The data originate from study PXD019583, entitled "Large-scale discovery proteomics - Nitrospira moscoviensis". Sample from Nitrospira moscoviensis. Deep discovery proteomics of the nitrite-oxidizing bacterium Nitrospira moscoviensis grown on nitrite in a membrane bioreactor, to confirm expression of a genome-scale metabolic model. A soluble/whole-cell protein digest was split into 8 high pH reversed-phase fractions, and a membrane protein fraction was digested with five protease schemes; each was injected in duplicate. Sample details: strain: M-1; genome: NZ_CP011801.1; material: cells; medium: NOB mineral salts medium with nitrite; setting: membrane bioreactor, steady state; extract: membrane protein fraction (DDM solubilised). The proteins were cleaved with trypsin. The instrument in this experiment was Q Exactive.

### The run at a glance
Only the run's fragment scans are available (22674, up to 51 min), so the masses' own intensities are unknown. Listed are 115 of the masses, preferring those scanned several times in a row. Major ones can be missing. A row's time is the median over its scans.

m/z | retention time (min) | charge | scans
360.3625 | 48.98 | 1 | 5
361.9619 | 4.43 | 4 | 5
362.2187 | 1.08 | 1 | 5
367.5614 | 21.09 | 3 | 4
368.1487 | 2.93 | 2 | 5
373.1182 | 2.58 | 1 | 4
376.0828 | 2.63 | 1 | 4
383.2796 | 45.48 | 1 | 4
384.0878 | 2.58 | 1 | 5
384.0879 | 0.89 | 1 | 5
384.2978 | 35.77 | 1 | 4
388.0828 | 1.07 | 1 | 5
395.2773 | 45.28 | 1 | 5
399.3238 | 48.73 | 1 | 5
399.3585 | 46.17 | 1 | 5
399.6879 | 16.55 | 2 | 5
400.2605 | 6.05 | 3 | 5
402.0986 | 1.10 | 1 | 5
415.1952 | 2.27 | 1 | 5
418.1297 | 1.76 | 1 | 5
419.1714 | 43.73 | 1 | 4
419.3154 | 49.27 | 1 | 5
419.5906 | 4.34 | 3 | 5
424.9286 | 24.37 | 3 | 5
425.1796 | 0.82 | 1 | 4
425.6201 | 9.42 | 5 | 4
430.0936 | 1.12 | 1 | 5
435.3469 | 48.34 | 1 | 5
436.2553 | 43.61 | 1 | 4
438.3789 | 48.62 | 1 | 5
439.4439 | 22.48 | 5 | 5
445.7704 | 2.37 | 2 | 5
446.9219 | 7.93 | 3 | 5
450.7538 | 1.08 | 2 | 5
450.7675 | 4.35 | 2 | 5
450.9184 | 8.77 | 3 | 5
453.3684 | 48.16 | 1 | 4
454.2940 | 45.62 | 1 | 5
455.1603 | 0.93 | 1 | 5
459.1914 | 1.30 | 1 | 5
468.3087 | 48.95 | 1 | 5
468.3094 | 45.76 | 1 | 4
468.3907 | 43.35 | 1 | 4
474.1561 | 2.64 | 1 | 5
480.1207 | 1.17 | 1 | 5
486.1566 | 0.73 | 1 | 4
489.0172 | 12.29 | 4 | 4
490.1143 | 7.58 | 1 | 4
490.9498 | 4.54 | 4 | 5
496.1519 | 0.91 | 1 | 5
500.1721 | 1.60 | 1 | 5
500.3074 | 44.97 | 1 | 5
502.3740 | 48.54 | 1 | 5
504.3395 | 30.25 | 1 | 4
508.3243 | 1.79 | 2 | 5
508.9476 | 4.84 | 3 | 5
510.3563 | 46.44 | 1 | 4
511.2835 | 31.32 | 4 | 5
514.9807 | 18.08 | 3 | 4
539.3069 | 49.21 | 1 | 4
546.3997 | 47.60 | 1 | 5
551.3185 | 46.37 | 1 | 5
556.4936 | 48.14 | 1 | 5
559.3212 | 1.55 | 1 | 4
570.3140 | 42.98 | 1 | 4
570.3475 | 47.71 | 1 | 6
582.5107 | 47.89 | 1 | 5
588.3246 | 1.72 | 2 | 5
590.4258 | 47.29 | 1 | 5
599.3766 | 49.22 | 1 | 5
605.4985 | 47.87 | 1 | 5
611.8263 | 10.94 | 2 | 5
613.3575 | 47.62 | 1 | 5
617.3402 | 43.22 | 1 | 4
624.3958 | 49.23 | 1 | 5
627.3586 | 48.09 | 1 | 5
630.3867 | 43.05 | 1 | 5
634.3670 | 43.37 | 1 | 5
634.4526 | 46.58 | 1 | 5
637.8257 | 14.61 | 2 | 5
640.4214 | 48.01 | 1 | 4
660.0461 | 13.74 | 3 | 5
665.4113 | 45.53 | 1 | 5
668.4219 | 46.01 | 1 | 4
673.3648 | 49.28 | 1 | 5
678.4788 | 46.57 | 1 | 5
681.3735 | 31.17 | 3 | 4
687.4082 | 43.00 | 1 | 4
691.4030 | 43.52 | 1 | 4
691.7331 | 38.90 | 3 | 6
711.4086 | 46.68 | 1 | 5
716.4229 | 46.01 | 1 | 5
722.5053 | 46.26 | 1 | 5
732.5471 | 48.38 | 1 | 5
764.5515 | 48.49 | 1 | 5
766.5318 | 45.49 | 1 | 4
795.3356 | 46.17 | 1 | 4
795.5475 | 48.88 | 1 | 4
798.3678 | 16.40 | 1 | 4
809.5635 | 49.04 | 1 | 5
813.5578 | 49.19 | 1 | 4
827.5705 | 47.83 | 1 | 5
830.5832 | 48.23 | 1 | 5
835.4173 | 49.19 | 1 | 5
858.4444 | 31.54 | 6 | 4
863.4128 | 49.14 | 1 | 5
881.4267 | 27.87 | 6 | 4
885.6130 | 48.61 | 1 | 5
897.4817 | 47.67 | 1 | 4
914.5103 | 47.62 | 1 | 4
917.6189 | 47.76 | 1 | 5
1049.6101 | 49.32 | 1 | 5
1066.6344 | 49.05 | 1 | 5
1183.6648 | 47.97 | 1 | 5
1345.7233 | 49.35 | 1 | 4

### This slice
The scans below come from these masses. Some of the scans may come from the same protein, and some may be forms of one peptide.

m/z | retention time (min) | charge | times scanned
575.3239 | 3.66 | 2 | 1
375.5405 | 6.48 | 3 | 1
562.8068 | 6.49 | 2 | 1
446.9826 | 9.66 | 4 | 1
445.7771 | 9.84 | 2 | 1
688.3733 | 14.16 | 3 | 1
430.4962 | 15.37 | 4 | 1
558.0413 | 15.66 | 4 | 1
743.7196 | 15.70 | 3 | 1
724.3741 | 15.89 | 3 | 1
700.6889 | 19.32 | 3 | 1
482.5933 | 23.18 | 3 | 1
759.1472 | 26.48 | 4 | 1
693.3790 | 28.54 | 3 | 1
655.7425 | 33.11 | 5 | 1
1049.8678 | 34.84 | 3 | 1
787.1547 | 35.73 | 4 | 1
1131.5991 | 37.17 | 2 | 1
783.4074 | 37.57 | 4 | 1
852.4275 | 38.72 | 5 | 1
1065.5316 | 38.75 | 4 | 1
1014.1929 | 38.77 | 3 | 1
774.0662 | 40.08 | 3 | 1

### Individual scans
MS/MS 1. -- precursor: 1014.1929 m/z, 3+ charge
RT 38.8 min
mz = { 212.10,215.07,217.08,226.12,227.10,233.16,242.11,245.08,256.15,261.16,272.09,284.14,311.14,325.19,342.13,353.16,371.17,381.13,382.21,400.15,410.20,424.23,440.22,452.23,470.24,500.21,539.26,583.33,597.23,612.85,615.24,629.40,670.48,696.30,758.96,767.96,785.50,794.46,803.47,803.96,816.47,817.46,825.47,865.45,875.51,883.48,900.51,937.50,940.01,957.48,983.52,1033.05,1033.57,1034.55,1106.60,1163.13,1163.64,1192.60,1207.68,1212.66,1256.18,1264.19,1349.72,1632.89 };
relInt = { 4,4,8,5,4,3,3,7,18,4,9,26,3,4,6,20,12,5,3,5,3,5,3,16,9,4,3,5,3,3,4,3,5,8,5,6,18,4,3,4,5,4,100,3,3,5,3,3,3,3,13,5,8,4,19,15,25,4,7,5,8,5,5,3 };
Peptide: DEPWSVIFVSNDPNLTPQVDRRIILD with an M+2 precursor
Posterior probability: 99%
Lower-ranked matches: none
Source protein: Putative ABC-type transport system, ATPase and permease component (NITMOv2_4294, A0A0K2GIB1)
Identified fragments:
- 629.40: y5
- 785.50: y6
- 612.85: y10++
- 825.47: y14++
- 940.01: y16++
- 983.52: y17++
- 1033.05: y18++
- 1106.60: y19++
- 1163.13: y20++
- 1212.66: y21++
- 1256.18: y22++
- 245.08: b2
- 342.13: b3
- 615.24: b5
- 1207.68: y10-NH3
- 1632.89: y14-NH3
- 816.47: y14-H2O++
- 597.23: b5-H2O
- 696.30: b6-H2O
- 217.08: a2
- 212.10: int PN
- 226.12: int PQ
- 227.10: int EP
- 233.16: int IF-CO
- 256.15: int PW-CO
- 261.16: int IF
- 284.14: int PW
- 325.19: int PNL
- 353.16: int PWS-H2O
- 371.17: int PWS
- 440.22: int DPNL
- 470.24: int PWSV
- 500.21: int EPWS
- 583.33: int PWSVI
- 1163.64: y20++ 13C

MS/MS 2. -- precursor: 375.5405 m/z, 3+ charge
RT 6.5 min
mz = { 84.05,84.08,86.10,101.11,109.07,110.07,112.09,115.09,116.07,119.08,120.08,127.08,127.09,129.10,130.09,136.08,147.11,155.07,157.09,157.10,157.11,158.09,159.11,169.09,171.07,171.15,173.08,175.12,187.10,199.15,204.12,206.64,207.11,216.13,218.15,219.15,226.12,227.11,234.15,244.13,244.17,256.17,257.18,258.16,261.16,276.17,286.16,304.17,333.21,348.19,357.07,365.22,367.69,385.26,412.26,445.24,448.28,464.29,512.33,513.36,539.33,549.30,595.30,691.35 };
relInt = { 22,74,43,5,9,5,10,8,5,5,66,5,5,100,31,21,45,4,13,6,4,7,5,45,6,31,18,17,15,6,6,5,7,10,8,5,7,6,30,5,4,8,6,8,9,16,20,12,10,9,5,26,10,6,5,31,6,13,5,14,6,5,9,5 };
Peptide: TQRTASFVSK
Posterior probability: 90%
Lower-ranked matches: none
Source protein: Putative Transposon Tn7 transposition protein TnsB (NITMOv2_0119, A0A0K2GJK8)
Identified fragments:
- 147.11: y1
- 234.15: y2
- 333.21: y3
- 244.13: b4++
- 129.10: y1-H2O
- 130.09: y1-NH3
- 216.13: y2-H2O
- 549.30: y5-H2O
- 84.05: imm(Q-NH3)
- 84.08: imm(K-NH3)
- 101.11: imm(K)
- 112.09: imm(R-NH3)
- 120.08: imm(F)

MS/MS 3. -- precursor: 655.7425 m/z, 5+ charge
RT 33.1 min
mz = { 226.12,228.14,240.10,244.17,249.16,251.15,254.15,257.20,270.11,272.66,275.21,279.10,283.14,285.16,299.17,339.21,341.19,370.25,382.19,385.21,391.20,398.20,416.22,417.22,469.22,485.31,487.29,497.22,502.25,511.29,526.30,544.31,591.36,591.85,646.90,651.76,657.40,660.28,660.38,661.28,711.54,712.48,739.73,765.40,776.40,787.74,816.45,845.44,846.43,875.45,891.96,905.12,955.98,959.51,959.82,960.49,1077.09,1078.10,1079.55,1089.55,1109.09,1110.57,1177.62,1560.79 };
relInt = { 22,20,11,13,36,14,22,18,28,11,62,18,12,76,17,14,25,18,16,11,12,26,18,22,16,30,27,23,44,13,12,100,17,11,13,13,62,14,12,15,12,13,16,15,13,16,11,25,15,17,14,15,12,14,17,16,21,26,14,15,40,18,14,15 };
Peptide: VANLYDMIHPNALDNM[Oxidation]TVRSVFVIGPDKK with an M+1 precursor
Posterior probability: 90%
Lower-ranked matches: none
Source protein: Peroxiredoxin (bcp3, A0A0K2GCR5)
Identified fragments:
- 275.21: y2
- 487.29: y4
- 544.31: y5
- 272.66: y5++
- 657.40: y6
- 1109.09: y20++
- 739.73: y20+++
- 1177.62: y21++
- 905.12: y24+++
- 285.16: b3
- 257.20: y2-H2O
- 526.30: y5-H2O
- 845.44: y15-NH3++
- 959.51: y17-NH3++
- 1077.09: y20-CH4SO++
- 270.11: int GPD
- 283.14: int PNA
- 299.17: int ANL
- 341.19: int PDK
- 382.19: int MIH
- 391.20: int NLY
- 398.20: int GPDK
- 497.22: int DMIH

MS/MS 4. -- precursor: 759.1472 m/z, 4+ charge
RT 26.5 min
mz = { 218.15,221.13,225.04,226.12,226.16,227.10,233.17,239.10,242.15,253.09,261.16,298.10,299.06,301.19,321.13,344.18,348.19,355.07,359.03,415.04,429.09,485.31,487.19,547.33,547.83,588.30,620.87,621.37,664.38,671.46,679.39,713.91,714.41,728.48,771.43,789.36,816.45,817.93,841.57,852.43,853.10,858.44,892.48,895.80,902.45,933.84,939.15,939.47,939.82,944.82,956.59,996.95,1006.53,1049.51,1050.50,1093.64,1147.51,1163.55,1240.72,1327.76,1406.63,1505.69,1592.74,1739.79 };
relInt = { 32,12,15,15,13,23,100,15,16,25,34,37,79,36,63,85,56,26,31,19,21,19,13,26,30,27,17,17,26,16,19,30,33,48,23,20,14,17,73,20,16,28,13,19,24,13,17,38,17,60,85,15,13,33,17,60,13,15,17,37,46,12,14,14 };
Peptide: TVFIQTRNSSDNQDVSFHDLGARLIAK with an M+1 precursor
Posterior probability: 95%
Lower-ranked matches: none
Source protein: Putative Lipoprotein, TraT related (NITMOv2_4833, A0A0K2GJT5)
Identified fragments:
- 218.15: y2
- 671.46: y6
- 728.48: y7
- 841.57: y8
- 956.59: y9
- 1093.64: y10
- 547.33: y10++
- 1240.72: y11
- 620.87: y11++
- 1327.76: y12
- 664.38: y12++
- 713.91: y13++
- 771.43: y14++
- 892.48: y16++
- 895.80: y24+++
- 944.82: y25+++
- 348.19: b3
- 939.15: b25+++
- 242.15: int LGA
- 487.19: int SFHD
- 547.83: y10++ 13C
- 621.37: y11++ 13C
- 714.41: y13++ 13C

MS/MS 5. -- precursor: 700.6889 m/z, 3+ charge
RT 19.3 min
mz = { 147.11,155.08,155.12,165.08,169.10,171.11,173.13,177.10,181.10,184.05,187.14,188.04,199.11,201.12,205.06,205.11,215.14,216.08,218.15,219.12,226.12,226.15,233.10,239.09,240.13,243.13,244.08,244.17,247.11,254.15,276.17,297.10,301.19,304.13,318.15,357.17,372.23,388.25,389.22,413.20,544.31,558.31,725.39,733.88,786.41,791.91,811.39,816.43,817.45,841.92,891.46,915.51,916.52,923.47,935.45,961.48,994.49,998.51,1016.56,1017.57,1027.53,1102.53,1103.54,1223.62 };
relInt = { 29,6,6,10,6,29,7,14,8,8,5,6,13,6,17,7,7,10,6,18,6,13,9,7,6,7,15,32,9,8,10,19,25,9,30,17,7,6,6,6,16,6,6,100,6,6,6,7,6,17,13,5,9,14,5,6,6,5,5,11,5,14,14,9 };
Peptide: LGM[Oxidation]VTDPAGPERLSDATAGPK with an M+1 precursor
Posterior probability: 90%
Lower-ranked matches: none
Source protein: Biopolymer transport protein ExbD (exbD, A0A0K2GGM3)
Identified fragments:
- 147.11: y1
- 244.17: y2
- 301.19: y3
- 372.23: y4
- 544.31: y6
- 733.88: y15++
- 841.92: y17++
- 891.46: y18++
- 171.11: b2
- 318.15: b3
- 226.15: y2-H2O
- 254.15: b3-CH4SO
- 155.08: int GP
- 169.10: int PA
- 173.13: int VT-CO
- 201.12: int VT
- 205.06: int GM[Oxidation]
- 219.12: int M[Oxidation]V-CO
- 226.12: int PAG
- 247.11: int M[Oxidation]V
- 304.13: int GM[Oxidation]V

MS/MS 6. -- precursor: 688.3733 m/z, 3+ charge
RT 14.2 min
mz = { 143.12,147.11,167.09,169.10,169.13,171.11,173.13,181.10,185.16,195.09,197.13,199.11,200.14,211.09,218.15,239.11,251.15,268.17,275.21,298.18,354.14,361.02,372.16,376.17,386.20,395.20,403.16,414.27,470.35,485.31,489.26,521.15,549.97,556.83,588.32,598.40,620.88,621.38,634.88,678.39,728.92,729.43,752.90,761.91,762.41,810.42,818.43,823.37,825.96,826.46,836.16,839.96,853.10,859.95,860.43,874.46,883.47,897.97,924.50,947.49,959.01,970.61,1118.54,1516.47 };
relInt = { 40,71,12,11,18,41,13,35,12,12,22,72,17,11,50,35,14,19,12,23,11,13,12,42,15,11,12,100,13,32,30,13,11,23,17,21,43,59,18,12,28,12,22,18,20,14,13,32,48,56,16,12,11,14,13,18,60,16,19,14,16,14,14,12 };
Peptide: no peptide assigned

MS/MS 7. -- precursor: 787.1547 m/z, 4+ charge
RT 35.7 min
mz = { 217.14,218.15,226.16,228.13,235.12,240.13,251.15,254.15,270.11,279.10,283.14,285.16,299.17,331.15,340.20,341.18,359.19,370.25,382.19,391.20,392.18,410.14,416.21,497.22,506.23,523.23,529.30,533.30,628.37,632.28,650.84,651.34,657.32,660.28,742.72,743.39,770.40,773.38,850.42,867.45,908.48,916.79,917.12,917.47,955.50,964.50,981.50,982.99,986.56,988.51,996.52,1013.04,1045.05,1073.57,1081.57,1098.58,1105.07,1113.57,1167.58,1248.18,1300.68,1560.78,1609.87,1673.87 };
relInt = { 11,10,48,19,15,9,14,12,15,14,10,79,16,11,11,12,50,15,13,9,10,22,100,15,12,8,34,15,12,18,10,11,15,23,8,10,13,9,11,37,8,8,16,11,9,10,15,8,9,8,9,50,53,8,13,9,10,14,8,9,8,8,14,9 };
Peptide: VANLYDMIHPNALDNM[Oxidation]TVRSVFVIGPDK
Posterior probability: 90%
Lower-ranked matches: none
Source protein: Peroxiredoxin (bcp3, A0A0K2GCR5)
Identified fragments:
- 359.19: y3
- 416.21: y4
- 529.30: y5
- 628.37: y6
- 996.52: y18++
- 1045.05: y19++
- 1113.57: y20++
- 742.72: y20+++
- 916.79: y24+++
- 285.16: b3
- 341.18: y3-H2O
- 1013.04: y19-CH4SO++
- 1081.57: y20-CH4SO++
- 1105.07: y20-NH3++
- 270.11: int GPD
- 283.14: int PNA
- 299.17: int ANL
- 382.19: int MIH
- 391.20: int NLY
- 392.18: int LYD
- 410.14: int YDM
- 497.22: int DMIH
- 506.23: int NLYD
- 523.23: int LYDM
- 917.12: y24+++ 13C

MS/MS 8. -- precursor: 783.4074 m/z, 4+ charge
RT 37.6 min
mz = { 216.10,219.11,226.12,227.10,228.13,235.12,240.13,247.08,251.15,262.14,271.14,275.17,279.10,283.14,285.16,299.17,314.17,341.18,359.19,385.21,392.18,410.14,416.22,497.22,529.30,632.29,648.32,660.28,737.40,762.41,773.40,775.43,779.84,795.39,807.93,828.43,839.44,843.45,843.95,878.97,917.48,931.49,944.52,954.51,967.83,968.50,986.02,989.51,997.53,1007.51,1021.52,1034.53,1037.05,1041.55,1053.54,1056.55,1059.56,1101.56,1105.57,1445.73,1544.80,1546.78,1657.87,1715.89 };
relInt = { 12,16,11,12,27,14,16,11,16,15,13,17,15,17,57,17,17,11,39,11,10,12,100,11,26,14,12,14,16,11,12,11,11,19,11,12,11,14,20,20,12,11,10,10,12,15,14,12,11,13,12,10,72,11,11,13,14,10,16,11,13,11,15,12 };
Peptide: VANLYDMIHPNALDNMTVRSVFVIGPDK with an M+1 precursor
Posterior probability: 90%
Lower-ranked matches: none
Source protein: Peroxiredoxin (bcp3, A0A0K2GCR5)
Identified fragments:
- 262.14: y2
- 359.19: y3
- 416.22: y4
- 529.30: y5
- 775.43: y7
- 839.44: y15++
- 1037.05: y19++
- 1105.57: y20++
- 285.16: b3
- 341.18: y3-H2O
- 944.52: y9-NH3
- 283.14: int PNA
- 299.17: int ANL
- 392.18: int LYD
- 410.14: int YDM
- 497.22: int DMIH

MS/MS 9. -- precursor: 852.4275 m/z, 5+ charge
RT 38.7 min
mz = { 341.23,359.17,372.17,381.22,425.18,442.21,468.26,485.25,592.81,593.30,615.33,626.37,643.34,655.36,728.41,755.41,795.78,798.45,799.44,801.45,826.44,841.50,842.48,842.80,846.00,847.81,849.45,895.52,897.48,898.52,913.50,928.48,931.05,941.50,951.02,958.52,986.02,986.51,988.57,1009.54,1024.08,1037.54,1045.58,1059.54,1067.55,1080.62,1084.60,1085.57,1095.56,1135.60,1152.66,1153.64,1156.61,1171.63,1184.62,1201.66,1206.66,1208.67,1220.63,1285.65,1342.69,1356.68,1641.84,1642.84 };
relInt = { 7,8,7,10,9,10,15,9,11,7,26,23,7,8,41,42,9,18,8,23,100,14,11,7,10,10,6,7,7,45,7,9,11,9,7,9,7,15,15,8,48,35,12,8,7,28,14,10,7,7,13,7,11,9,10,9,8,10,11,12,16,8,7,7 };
Peptide: ALRLGDEAPNFTAETTEGTINFHEWLGNSWGILFSHPK with an M+2 precursor
Posterior probability: 95%
Lower-ranked matches: none
Source protein: Peroxiredoxin (bcp3, A0A0K2GCR5)
Identified fragments:
- 381.22: y3
- 468.26: y4
- 615.33: y5
- 728.41: y6
- 841.50: y7
- 898.52: y8
- 1084.60: y9
- 1171.63: y10
- 1342.69: y12
- 1641.84: y14
- 1220.63: y21++
- 341.23: b3
- 626.37: b6
- 755.41: b7
- 826.44: b8
- 1037.54: b10
- 1184.62: b11
- 592.81: b11++
- 1285.65: b12
- 643.34: b12++
- 1356.68: b13
- 1067.55: y9-NH3
- 1153.64: y10-H2O
- 798.45: a8
- 1156.61: a11
- 359.17: int PNF
- 372.17: int FSH
- 485.25: int LFSH
- 1642.84: y14 13C

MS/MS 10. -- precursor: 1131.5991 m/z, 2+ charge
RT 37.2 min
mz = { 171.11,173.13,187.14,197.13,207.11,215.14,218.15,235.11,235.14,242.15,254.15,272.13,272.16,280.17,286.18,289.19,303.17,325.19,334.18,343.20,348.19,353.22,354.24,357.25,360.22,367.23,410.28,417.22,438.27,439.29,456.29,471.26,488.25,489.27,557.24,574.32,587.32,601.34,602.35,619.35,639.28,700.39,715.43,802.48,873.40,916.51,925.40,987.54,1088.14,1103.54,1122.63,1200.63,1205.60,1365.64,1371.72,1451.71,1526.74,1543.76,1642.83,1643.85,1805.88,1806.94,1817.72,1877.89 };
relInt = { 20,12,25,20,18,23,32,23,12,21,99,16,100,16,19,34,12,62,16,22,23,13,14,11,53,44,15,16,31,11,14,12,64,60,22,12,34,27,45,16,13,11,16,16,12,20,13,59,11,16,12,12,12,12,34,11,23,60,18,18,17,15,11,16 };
Peptide: GLTIAYVGDGNNVANSLIEAAAK with an M+1 precursor
Posterior probability: 99%
Lower-ranked matches: none
Source protein: Ornithine carbamoyltransferase (argF, A0A0K2G776)
Identified fragments:
- 218.15: y2
- 289.19: y3
- 360.22: y4
- 489.27: y5
- 602.35: y6
- 715.43: y7
- 802.48: y8
- 916.51: y9
- 987.54: y10
- 1371.72: y14
- 1543.76: y16
- 1642.83: y17
- 1805.88: y18
- 171.11: b2
- 272.16: b3
- 456.29: b5
- 619.35: b6
- 343.20: y4-NH3
- 471.26: y5-H2O
- 1526.74: y16-NH3
- 254.15: b3-H2O
- 367.23: b4-H2O
- 438.27: b5-H2O
- 601.34: b6-H2O
- 700.39: b7-H2O
- 187.14: int LT-CO
- 197.13: int LT-H2O
- 207.11: int AY-CO
- 215.14: int LT
- 235.11: int AY
- 286.18: int TIA
- 334.18: int AYV
- 348.19: int IAY

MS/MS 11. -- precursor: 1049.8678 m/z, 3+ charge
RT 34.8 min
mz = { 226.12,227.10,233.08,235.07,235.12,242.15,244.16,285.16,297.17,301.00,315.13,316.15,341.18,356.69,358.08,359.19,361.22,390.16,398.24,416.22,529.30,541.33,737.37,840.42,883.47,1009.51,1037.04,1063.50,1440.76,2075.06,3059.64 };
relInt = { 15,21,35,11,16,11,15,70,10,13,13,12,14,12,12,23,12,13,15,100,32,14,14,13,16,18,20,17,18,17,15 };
Peptide: VANLYDM[Oxidation]IHPNALDNMTVRSVFVIGPDK with an M+2 precursor
Posterior probability: 55%
Lower-ranked matches: none
Source protein: Peroxiredoxin (bcp3, A0A0K2GCR5), if the peptide is right
Identified fragments:
- 359.19: y3
- 416.22: y4
- 529.30: y5
- 1037.04: y19++
- 285.16: b3
- 398.24: b4
- 341.18: y3-H2O
- 1009.51: b9-CH4SO
- 235.12: int HP

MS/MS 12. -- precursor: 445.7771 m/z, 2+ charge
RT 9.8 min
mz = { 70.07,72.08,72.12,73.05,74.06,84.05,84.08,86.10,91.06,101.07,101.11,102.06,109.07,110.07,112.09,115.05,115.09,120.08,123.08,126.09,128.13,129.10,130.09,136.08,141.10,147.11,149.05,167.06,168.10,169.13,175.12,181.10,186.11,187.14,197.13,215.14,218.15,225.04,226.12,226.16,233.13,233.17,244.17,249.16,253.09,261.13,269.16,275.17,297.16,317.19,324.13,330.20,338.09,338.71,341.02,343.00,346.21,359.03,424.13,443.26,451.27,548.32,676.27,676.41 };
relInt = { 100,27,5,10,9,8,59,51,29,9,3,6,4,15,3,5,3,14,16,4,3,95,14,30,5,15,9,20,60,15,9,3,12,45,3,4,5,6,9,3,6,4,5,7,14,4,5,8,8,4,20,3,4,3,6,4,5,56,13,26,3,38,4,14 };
Peptide: TIKPYLR
Posterior probability: 90%
Lower-ranked matches: none
Source protein: Peroxiredoxin (bcp3, A0A0K2GCR5)
Identified fragments:
- 175.12: y1
- 451.27: y3
- 548.32: y4
- 676.41: y5
- 338.71: y5++
- 215.14: b2
- 330.20: y5-NH3++
- 197.13: b2-H2O
- 74.06: a1
- 187.14: a2
- 70.07: imm(P)
- 84.08: imm(K-NH3)
- 86.10: imm(L/I)
- 101.11: imm(K)
- 112.09: imm(R-NH3)
- 136.08: imm(Y)

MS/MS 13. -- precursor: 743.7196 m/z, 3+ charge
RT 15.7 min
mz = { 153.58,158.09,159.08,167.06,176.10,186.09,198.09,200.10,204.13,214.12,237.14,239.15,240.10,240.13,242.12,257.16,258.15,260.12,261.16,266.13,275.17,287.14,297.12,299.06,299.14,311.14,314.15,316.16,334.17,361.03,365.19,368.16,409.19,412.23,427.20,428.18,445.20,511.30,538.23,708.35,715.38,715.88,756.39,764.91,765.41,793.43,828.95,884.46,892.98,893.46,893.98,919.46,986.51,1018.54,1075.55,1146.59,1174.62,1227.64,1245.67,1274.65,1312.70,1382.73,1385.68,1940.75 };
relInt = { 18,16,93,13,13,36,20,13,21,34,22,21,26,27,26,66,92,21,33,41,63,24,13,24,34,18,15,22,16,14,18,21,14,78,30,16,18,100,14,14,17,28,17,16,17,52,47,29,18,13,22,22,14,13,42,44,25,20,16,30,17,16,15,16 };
Peptide: TGTGQQAGVYQTRLAADVHQK
Posterior probability: 99%
Lower-ranked matches: none
Source protein: Putative Lipoprotein, TraT related (NITMOv2_4833, A0A0K2GJT5)
Identified fragments:
- 275.17: y2
- 412.23: y3
- 511.30: y4
- 715.38: y12++
- 793.43: y14++
- 828.95: y15++
- 892.98: y16++
- 159.08: b2
- 260.12: b3
- 445.20: b5
- 257.16: y2-H2O
- 258.15: y2-NH3
- 884.46: y16-NH3++
- 242.12: b3-H2O
- 299.14: b4-H2O
- 427.20: b5-H2O
- 158.09: int GQ-CO
- 186.09: int GQ
- 200.10: int QA
- 237.14: int VH
- 266.13: int HQ
- 287.14: int TGQ
- 314.15: int GQQ
- 365.19: int VHQ
- 715.88: y12++ 13C

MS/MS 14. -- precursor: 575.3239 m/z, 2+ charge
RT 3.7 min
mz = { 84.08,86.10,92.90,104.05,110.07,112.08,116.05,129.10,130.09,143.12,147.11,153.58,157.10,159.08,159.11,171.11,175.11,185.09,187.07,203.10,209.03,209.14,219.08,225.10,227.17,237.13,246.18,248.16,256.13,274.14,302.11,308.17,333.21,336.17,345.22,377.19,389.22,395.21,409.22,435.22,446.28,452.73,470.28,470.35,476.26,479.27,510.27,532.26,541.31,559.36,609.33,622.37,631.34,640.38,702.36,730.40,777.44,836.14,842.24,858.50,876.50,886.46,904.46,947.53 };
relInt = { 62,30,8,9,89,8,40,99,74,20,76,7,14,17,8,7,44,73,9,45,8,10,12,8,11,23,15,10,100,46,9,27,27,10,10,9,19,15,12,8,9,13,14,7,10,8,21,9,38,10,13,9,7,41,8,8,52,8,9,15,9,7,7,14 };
Peptide: TTAVHVAHSVK
Posterior probability: 99%
Lower-ranked matches: none
Source protein: gamma-glutamyl-gamma-aminobutyrate hydrolase (NITMOv2_0185, A0A0K2G6R9)
Identified fragments:
- 147.11: y1
- 246.18: y2
- 333.21: y3
- 541.31: y5
- 640.38: y6
- 777.44: y7
- 389.22: y7++
- 876.50: y8
- 203.10: b2
- 274.14: b3
- 510.27: b5
- 609.33: b6
- 409.22: b8++
- 904.46: b9
- 452.73: b9++
- 129.10: y1-H2O
- 130.09: y1-NH3
- 622.37: y6-H2O
- 858.50: y8-H2O
- 185.09: b2-H2O
- 256.13: b3-H2O
- 886.46: b9-H2O
- 175.11: a2
- 143.12: int AV-CO
- 171.11: int AV
- 209.14: int VH-CO
- 225.10: int HS
- 237.13: int VH
- 308.17: int AVH
- 395.21: int VAHS
- 84.08: imm(K-NH3)
- 110.07: imm(H)

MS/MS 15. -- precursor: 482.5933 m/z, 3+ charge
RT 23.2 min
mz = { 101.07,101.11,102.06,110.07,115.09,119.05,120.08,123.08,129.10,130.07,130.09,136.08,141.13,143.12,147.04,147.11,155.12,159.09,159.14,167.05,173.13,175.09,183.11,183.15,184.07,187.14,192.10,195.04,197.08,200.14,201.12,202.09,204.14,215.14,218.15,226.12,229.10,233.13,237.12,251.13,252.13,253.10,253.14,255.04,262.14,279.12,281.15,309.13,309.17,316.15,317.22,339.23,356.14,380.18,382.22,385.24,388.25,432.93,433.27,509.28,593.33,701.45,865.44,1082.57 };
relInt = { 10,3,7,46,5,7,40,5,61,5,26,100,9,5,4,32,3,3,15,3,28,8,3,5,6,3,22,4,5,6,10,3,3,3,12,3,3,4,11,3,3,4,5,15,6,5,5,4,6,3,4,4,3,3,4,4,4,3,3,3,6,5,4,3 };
Peptide: YTVDEHSLLAVAK
Posterior probability: 99%
Lower-ranked matches: none
Source protein: Bifunctional uridylyltransferase/uridylyl-removing enzyme (glnD, A0A0K2GAR8)
Identified fragments:
- 147.11: y1
- 218.15: y2
- 317.22: y3
- 388.25: y4
- 701.45: y7
- 1082.57: y10
- 129.10: y1-H2O
- 130.09: y1-NH3
- 200.14: y2-H2O
- 201.12: y2-NH3
- 237.12: a2
- 316.15: int TVD
- 385.24: int SLLA
- 101.11: imm(K)
- 102.06: imm(E)
- 110.07: imm(H)
- 136.08: imm(Y)

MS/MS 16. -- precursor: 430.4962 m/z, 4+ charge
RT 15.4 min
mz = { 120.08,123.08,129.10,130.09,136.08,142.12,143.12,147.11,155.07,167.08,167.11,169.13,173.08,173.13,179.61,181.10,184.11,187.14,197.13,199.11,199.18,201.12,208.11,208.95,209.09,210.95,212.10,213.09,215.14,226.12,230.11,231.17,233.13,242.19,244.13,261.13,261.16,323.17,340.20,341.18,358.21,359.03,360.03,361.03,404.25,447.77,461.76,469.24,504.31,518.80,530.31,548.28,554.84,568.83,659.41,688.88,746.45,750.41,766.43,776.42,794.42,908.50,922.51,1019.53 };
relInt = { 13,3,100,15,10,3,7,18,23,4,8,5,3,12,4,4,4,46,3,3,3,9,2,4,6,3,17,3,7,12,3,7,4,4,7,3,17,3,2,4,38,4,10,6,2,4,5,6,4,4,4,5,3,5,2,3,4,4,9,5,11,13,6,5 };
Peptide: TIKPYLRYTPQPNK
Posterior probability: 90%
Lower-ranked matches: none
Source protein: Peroxiredoxin (bcp3, A0A0K2GCR5)
Identified fragments:
- 147.11: y1
- 261.16: y2
- 358.21: y3
- 179.61: y3++
- 688.88: y11++
- 215.14: b2
- 568.83: b9++
- 129.10: y1-H2O
- 130.09: y1-NH3
- 244.13: y2-NH3
- 340.20: y3-H2O
- 341.18: y3-NH3
- 469.24: y4-NH3
- 197.13: b2-H2O
- 187.14: a2
- 323.17: int PQP
- 530.31: int PYLR
- 794.42: int PYLRYT
- 136.08: imm(Y)

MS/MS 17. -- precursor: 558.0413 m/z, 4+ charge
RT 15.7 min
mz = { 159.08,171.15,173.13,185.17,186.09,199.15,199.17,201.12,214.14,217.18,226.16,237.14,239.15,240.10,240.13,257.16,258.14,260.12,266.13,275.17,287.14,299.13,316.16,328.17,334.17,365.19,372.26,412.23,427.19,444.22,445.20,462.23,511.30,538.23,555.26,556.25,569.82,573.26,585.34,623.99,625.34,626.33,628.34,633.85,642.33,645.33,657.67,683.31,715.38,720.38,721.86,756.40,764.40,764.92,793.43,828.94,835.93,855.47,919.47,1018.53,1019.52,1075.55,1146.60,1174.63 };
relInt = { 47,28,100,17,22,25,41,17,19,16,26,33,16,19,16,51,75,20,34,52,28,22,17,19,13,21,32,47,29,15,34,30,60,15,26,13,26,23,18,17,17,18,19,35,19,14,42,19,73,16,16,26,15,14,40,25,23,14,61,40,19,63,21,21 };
Same neutral mass as scan 13, in a different charge state and at about the same time. The peaks in common include that scan's b3, b5, y2, y3, y4, y12++, y14++ and y15++.
Peptide: TGTGQQAGVYQTRLAADVHQK
Posterior probability: 99%
Lower-ranked matches: none
Source protein: Putative Lipoprotein, TraT related (NITMOv2_4833, A0A0K2GJT5)
Identified fragments:
- 275.17: y2
- 412.23: y3
- 511.30: y4
- 626.33: y5
- 569.82: y10++
- 633.85: y11++
- 715.38: y12++
- 764.92: y13++
- 793.43: y14++
- 828.94: y15++
- 159.08: b2
- 260.12: b3
- 445.20: b5
- 573.26: b6
- 257.16: y2-H2O
- 258.14: y2-NH3
- 625.34: y11-NH3++
- 756.40: y13-NH3++
- 299.13: b4-H2O
- 427.19: b5-H2O
- 555.26: b6-H2O
- 683.31: b8-H2O
- 287.14: int TGQ
- 365.19: int VHQ

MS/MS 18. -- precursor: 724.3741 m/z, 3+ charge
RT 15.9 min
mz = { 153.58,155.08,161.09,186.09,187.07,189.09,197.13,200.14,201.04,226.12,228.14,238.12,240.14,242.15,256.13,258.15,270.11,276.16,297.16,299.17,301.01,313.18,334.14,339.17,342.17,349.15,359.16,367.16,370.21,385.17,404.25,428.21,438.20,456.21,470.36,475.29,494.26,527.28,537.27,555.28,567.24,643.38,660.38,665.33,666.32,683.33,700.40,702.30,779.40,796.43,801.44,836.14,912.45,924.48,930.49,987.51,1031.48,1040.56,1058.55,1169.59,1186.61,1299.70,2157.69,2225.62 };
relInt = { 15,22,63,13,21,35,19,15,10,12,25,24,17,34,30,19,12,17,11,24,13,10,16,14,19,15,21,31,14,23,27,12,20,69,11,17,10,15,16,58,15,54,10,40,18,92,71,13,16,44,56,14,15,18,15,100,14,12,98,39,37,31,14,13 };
Peptide: STPGTEAVQIQAGETGPAAKEK with an M+1 precursor
Posterior probability: 99%
Lower-ranked matches: none
Source protein: Putative quinol-cytochrome c reductase, cytochrome b subunit (NITMOv2_1280, A0A0K2G9T1)
Identified fragments:
- 276.16: y2
- 404.25: y3
- 475.29: y4
- 643.38: y6
- 700.40: y7
- 801.44: y8
- 930.49: y9
- 987.51: y10
- 494.26: y10++
- 1058.55: y11
- 1186.61: y12
- 1299.70: y13
- 189.09: b2
- 313.18: y6-H2O++
- 1169.59: y12-NH3
- 161.09: a2
- 258.15: a3
- 155.08: int PG
- 187.07: int GE
- 200.14: int AK
- 226.12: int GPA
- 228.14: int VQ
- 238.12: int TPG-H2O
- 240.14: int PAA
- 242.15: int QI
- 256.13: int TPG
- 297.16: int GPAA
- 299.17: int AVQ
- 359.16: int GTEA
- 370.21: int QIQ
- 385.17: int PGTE
- 428.21: int EAVQ
- 456.21: int PGTEA
- 555.28: int PGTEAV

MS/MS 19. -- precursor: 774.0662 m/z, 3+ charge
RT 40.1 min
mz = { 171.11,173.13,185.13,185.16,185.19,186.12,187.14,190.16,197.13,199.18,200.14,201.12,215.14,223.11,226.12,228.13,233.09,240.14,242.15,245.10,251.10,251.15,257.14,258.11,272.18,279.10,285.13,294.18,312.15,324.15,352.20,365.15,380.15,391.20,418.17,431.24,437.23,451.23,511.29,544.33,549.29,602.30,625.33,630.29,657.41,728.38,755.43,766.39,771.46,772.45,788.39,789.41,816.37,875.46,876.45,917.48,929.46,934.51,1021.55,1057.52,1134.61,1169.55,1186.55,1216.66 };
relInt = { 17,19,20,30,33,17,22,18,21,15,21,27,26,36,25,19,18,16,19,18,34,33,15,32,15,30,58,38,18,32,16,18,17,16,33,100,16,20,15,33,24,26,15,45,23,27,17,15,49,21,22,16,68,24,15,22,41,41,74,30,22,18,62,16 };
Peptide: YDTLHWIQEISYNLLHFK
Posterior probability: 99%
Lower-ranked matches: none
Source protein: Putative ABC-type transport system, ATPase and permease component (NITMOv2_4294, A0A0K2GIB1)
Identified fragments:
- 294.18: y2
- 431.24: y3
- 544.33: y4
- 657.41: y5
- 771.46: y6
- 934.51: y7
- 1021.55: y8
- 1134.61: y9
- 279.10: b2
- 380.15: b3
- 630.29: b5
- 816.37: b6
- 929.46: b7
- 1057.52: b8
- 1186.55: b9
- 917.48: y7-NH3
- 251.10: a2
- 602.30: a5
- 173.13: int IS-CO
- 187.14: int TL-CO
- 197.13: int TL-H2O
- 200.14: int NL-CO
- 201.12: int IS
- 215.14: int TL
- 228.13: int NL
- 242.15: int IQ
- 251.15: int LH
- 257.14: int HF-CO
- 258.11: int QE
- 285.13: int HF
- 324.15: int HW
- 352.20: int TLH
- 365.15: int SYN
- 391.20: int YNL
- 437.23: int LHW

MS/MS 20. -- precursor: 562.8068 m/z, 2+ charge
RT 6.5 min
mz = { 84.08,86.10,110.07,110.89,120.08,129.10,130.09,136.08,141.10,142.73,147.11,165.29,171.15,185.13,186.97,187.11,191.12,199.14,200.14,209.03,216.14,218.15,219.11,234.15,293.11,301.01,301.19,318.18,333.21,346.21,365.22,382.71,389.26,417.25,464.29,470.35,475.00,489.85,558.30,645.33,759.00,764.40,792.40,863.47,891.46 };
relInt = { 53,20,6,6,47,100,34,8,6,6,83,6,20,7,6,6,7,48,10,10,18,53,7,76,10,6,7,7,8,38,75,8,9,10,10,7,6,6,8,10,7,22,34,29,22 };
Same neutral mass as scan 2, in a different charge state and at about the same time. Recurring here: that scan's y1, y2 and y3.
Peptide: TQRTASFVSK
Posterior probability: 99%
Lower-ranked matches: none
Source protein: Putative Transposon Tn7 transposition protein TnsB (NITMOv2_0119, A0A0K2GJK8)
Identified fragments:
- 147.11: y1
- 234.15: y2
- 333.21: y3
- 558.30: b5
- 645.33: b6
- 792.40: b7
- 891.46: b8
- 129.10: y1-H2O
- 130.09: y1-NH3
- 216.14: y2-H2O
- 863.47: a8
- 84.08: imm(K-NH3)
- 120.08: imm(F)

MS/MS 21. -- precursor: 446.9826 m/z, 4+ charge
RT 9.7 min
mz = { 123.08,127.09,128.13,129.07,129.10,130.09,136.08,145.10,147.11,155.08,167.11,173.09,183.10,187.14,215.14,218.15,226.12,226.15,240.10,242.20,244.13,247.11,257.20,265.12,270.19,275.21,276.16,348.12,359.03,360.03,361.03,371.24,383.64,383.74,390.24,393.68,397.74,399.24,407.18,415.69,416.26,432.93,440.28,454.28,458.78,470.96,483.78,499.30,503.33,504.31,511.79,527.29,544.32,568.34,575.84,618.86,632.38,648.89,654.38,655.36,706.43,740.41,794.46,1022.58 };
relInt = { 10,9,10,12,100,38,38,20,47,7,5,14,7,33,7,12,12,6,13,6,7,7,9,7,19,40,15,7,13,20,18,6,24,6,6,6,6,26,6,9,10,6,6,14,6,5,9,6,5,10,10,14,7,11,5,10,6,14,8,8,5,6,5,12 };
Peptide: RLEQQYEQQQHVAK
Posterior probability: 99%
Lower-ranked matches: none
Source protein: Putative Transposon Tn7 transposition protein TnsB (NITMOv2_0119, A0A0K2GJK8)
Identified fragments:
- 147.11: y1
- 218.15: y2
- 454.28: y4
- 270.19: b2
- 399.24: b3
- 527.29: b4
- 655.36: b5
- 129.10: y1-H2O
- 130.09: y1-NH3
- 127.09: b2-NH3++
- 242.20: a2
- 371.24: a3
- 499.30: a4
- 136.08: imm(Y)

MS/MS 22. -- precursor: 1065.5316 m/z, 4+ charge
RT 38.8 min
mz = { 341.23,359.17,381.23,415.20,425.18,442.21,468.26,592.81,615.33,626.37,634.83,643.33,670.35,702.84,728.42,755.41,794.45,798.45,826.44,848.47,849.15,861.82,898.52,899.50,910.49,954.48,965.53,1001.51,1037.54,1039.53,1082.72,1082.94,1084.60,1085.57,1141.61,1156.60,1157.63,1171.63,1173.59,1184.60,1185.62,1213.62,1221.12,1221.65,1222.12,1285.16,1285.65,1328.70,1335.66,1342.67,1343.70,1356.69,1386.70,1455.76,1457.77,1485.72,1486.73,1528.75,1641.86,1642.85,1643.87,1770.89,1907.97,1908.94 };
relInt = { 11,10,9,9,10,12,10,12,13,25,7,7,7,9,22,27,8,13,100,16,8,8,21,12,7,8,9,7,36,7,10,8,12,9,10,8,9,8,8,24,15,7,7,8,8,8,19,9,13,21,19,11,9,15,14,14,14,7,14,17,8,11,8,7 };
Peptide: ALRLGDEAPNFTAETTEGTINFHEWLGNSWGILFSHPK with an M+3 precursor
Posterior probability: 70%
Lower-ranked matches: ALRLGDEAPNFTAETTEGTINFHEWLGN[Deamidated]SWGILFSHPK with an M+2 precursor (confidence 15%); ALRLGDEAPNFTAETTEGTIN[Deamidated]FHEWLGNSWGILFSHPK with an M+2 precursor (confidence 10%)
Source protein: Peroxiredoxin (bcp3, A0A0K2GCR5)
Identified fragments under the best match:
- 381.23: y3
- 468.26: y4
- 615.33: y5
- 728.42: y6
- 898.52: y8
- 1084.60: y9
- 1171.63: y10
- 1342.67: y12
- 1455.76: y13
- 1641.86: y14
- 1770.89: y15
- 1907.97: y16
- 954.48: y16++
- 1285.16: y22++
- 1335.66: y23++
- 341.23: b3
- 626.37: b6
- 755.41: b7
- 826.44: b8
- 1037.54: b10
- 1184.60: b11
- 592.81: b11++
- 1285.65: b12
- 643.33: b12++
- 1356.69: b13
- 1485.72: b14
- 634.83: b12-NH3++
- 670.35: b13-NH3++
- 798.45: a8
- 1328.70: a13
- 359.17: int PNF
- 1486.73: b14 13C

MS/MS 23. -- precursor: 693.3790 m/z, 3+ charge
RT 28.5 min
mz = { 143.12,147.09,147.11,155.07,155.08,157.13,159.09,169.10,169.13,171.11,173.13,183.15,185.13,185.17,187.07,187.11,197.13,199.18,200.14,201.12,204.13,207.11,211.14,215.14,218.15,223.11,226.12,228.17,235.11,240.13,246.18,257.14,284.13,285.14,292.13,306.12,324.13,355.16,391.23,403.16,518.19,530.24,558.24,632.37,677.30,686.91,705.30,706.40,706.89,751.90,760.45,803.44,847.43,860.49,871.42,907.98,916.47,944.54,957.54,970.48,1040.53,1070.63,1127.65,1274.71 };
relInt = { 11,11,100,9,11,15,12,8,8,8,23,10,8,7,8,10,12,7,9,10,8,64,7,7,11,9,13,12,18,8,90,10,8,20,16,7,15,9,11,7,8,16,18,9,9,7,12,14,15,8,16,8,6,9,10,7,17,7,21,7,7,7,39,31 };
Peptide: SFGEHFGITTARVVLTDVK with an M+1 precursor
Posterior probability: 90%
Lower-ranked matches: none
Source protein: BFN domain-containing protein (NITMOv2_1763, A0A0K2GB60)
Identified fragments:
- 147.11: y1
- 246.18: y2
- 760.45: y14++
- 235.11: b2
- 292.13: b3
- 558.24: b5
- 705.30: b6
- 751.90: b14++
- 916.47: b17++
- 228.17: y2-H2O
- 403.16: b4-H2O
- 207.11: a2
- 530.24: a5
- 677.30: a6
- 143.12: int GI-CO
- 171.11: int GI
- 187.07: int GE
- 197.13: int IT-H2O
- 215.14: int IT
- 257.14: int HF-CO
- 285.14: int HF
- 306.12: int GEH-H2O
- 324.13: int GEH

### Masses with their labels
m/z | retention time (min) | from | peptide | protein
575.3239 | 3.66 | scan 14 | TTAVHVAHSVK | gamma-glutamyl-gamma-aminobutyrate hydrolase (A0A0K2G6R9)
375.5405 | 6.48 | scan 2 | TQRTASFVSK | Putative Transposon Tn7 transposition protein TnsB (A0A0K2GJK8)
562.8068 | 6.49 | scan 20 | TQRTASFVSK | Putative Transposon Tn7 transposition protein TnsB (A0A0K2GJK8)
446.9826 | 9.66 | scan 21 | RLEQQYEQQQHVAK | Putative Transposon Tn7 transposition protein TnsB (A0A0K2GJK8)
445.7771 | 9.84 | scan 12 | TIKPYLR | bcp3
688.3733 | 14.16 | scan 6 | unknown | -
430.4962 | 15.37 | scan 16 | TIKPYLRYTPQPNK | bcp3
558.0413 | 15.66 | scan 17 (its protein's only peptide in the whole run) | TGTGQQAGVYQTRLAADVHQK | Putative Lipoprotein, TraT related (A0A0K2GJT5) (rests on one peptide)
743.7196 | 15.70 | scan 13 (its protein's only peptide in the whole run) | TGTGQQAGVYQTRLAADVHQK | Putative Lipoprotein, TraT related (A0A0K2GJT5) (rests on one peptide)
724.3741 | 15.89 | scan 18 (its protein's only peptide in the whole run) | STPGTEAVQIQAGETGPAAKEK with an M+1 precursor | Putative quinol-cytochrome c reductase, cytochrome b subunit (A0A0K2G9T1) (rests on one peptide)
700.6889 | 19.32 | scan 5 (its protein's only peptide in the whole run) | LGM[Oxidation]VTDPAGPERLSDATAGPK with an M+1 precursor | exbD (rests on one peptide)
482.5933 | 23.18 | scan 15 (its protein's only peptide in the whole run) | YTVDEHSLLAVAK | glnD (rests on one peptide)
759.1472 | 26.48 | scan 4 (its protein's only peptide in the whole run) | TVFIQTRNSSDNQDVSFHDLGARLIAK with an M+1 precursor | Putative Lipoprotein, TraT related (A0A0K2GJT5) (rests on one peptide)
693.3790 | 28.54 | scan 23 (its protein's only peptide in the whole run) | SFGEHFGITTARVVLTDVK with an M+1 precursor | BFN domain-containing protein (A0A0K2GB60) (rests on one peptide)
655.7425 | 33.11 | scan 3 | VANLYDMIHPNALDNM[Oxidation]TVRSVFVIGPDKK with an M+1 precursor | bcp3
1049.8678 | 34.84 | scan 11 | VANLYDM[Oxidation]IHPNALDNMTVRSVFVIGPDK with an M+2 precursor (uncertain) | bcp3, if the peptide is right
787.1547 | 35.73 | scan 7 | VANLYDMIHPNALDNM[Oxidation]TVRSVFVIGPDK | bcp3
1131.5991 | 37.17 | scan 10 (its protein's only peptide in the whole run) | GLTIAYVGDGNNVANSLIEAAAK with an M+1 precursor | argF (rests on one peptide)
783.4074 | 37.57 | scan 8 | VANLYDMIHPNALDNMTVRSVFVIGPDK with an M+1 precursor | bcp3
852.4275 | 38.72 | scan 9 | ALRLGDEAPNFTAETTEGTINFHEWLGNSWGILFSHPK with an M+2 precursor | bcp3
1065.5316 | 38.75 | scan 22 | ALRLGDEAPNFTAETTEGTINFHEWLGNSWGILFSHPK with an M+3 precursor (uncertain) | bcp3
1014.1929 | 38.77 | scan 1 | DEPWSVIFVSNDPNLTPQVDRRIILD with an M+2 precursor | Putative ABC-type transport system, ATPase and permease component (A0A0K2GIB1)
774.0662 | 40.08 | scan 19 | YDTLHWIQEISYNLLHFK | Putative ABC-type transport system, ATPase and permease component (A0A0K2GIB1)

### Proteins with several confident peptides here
- Scans 1 and 19: 2 peptides of Putative ABC-type transport system, ATPase and permease component (NITMOv2_4294, A0A0K2GIB1). These scans cover residues 200-217 and 529-554 of its 554 residues.
- Scans 2, 20 and 21: 2 peptides of Putative Transposon Tn7 transposition protein TnsB (NITMOv2_0119, A0A0K2GJK8). These scans cover residues 626-635 and 668-681 of its 729 residues.
- Scans 3, 7, 8, 9, 12, 16 and 22: 5 peptides of Peroxiredoxin (bcp3, A0A0K2GCR5). These scans cover residues 2-39, 104-132 and 198-211 of its 211 residues. Scan 11 may belong here too.
- Scans 4, 13 and 17: 2 peptides of Putative Lipoprotein, TraT related (NITMOv2_4833, A0A0K2GJT5). These scans cover residues 41-67 and 193-213 of its 236 residues.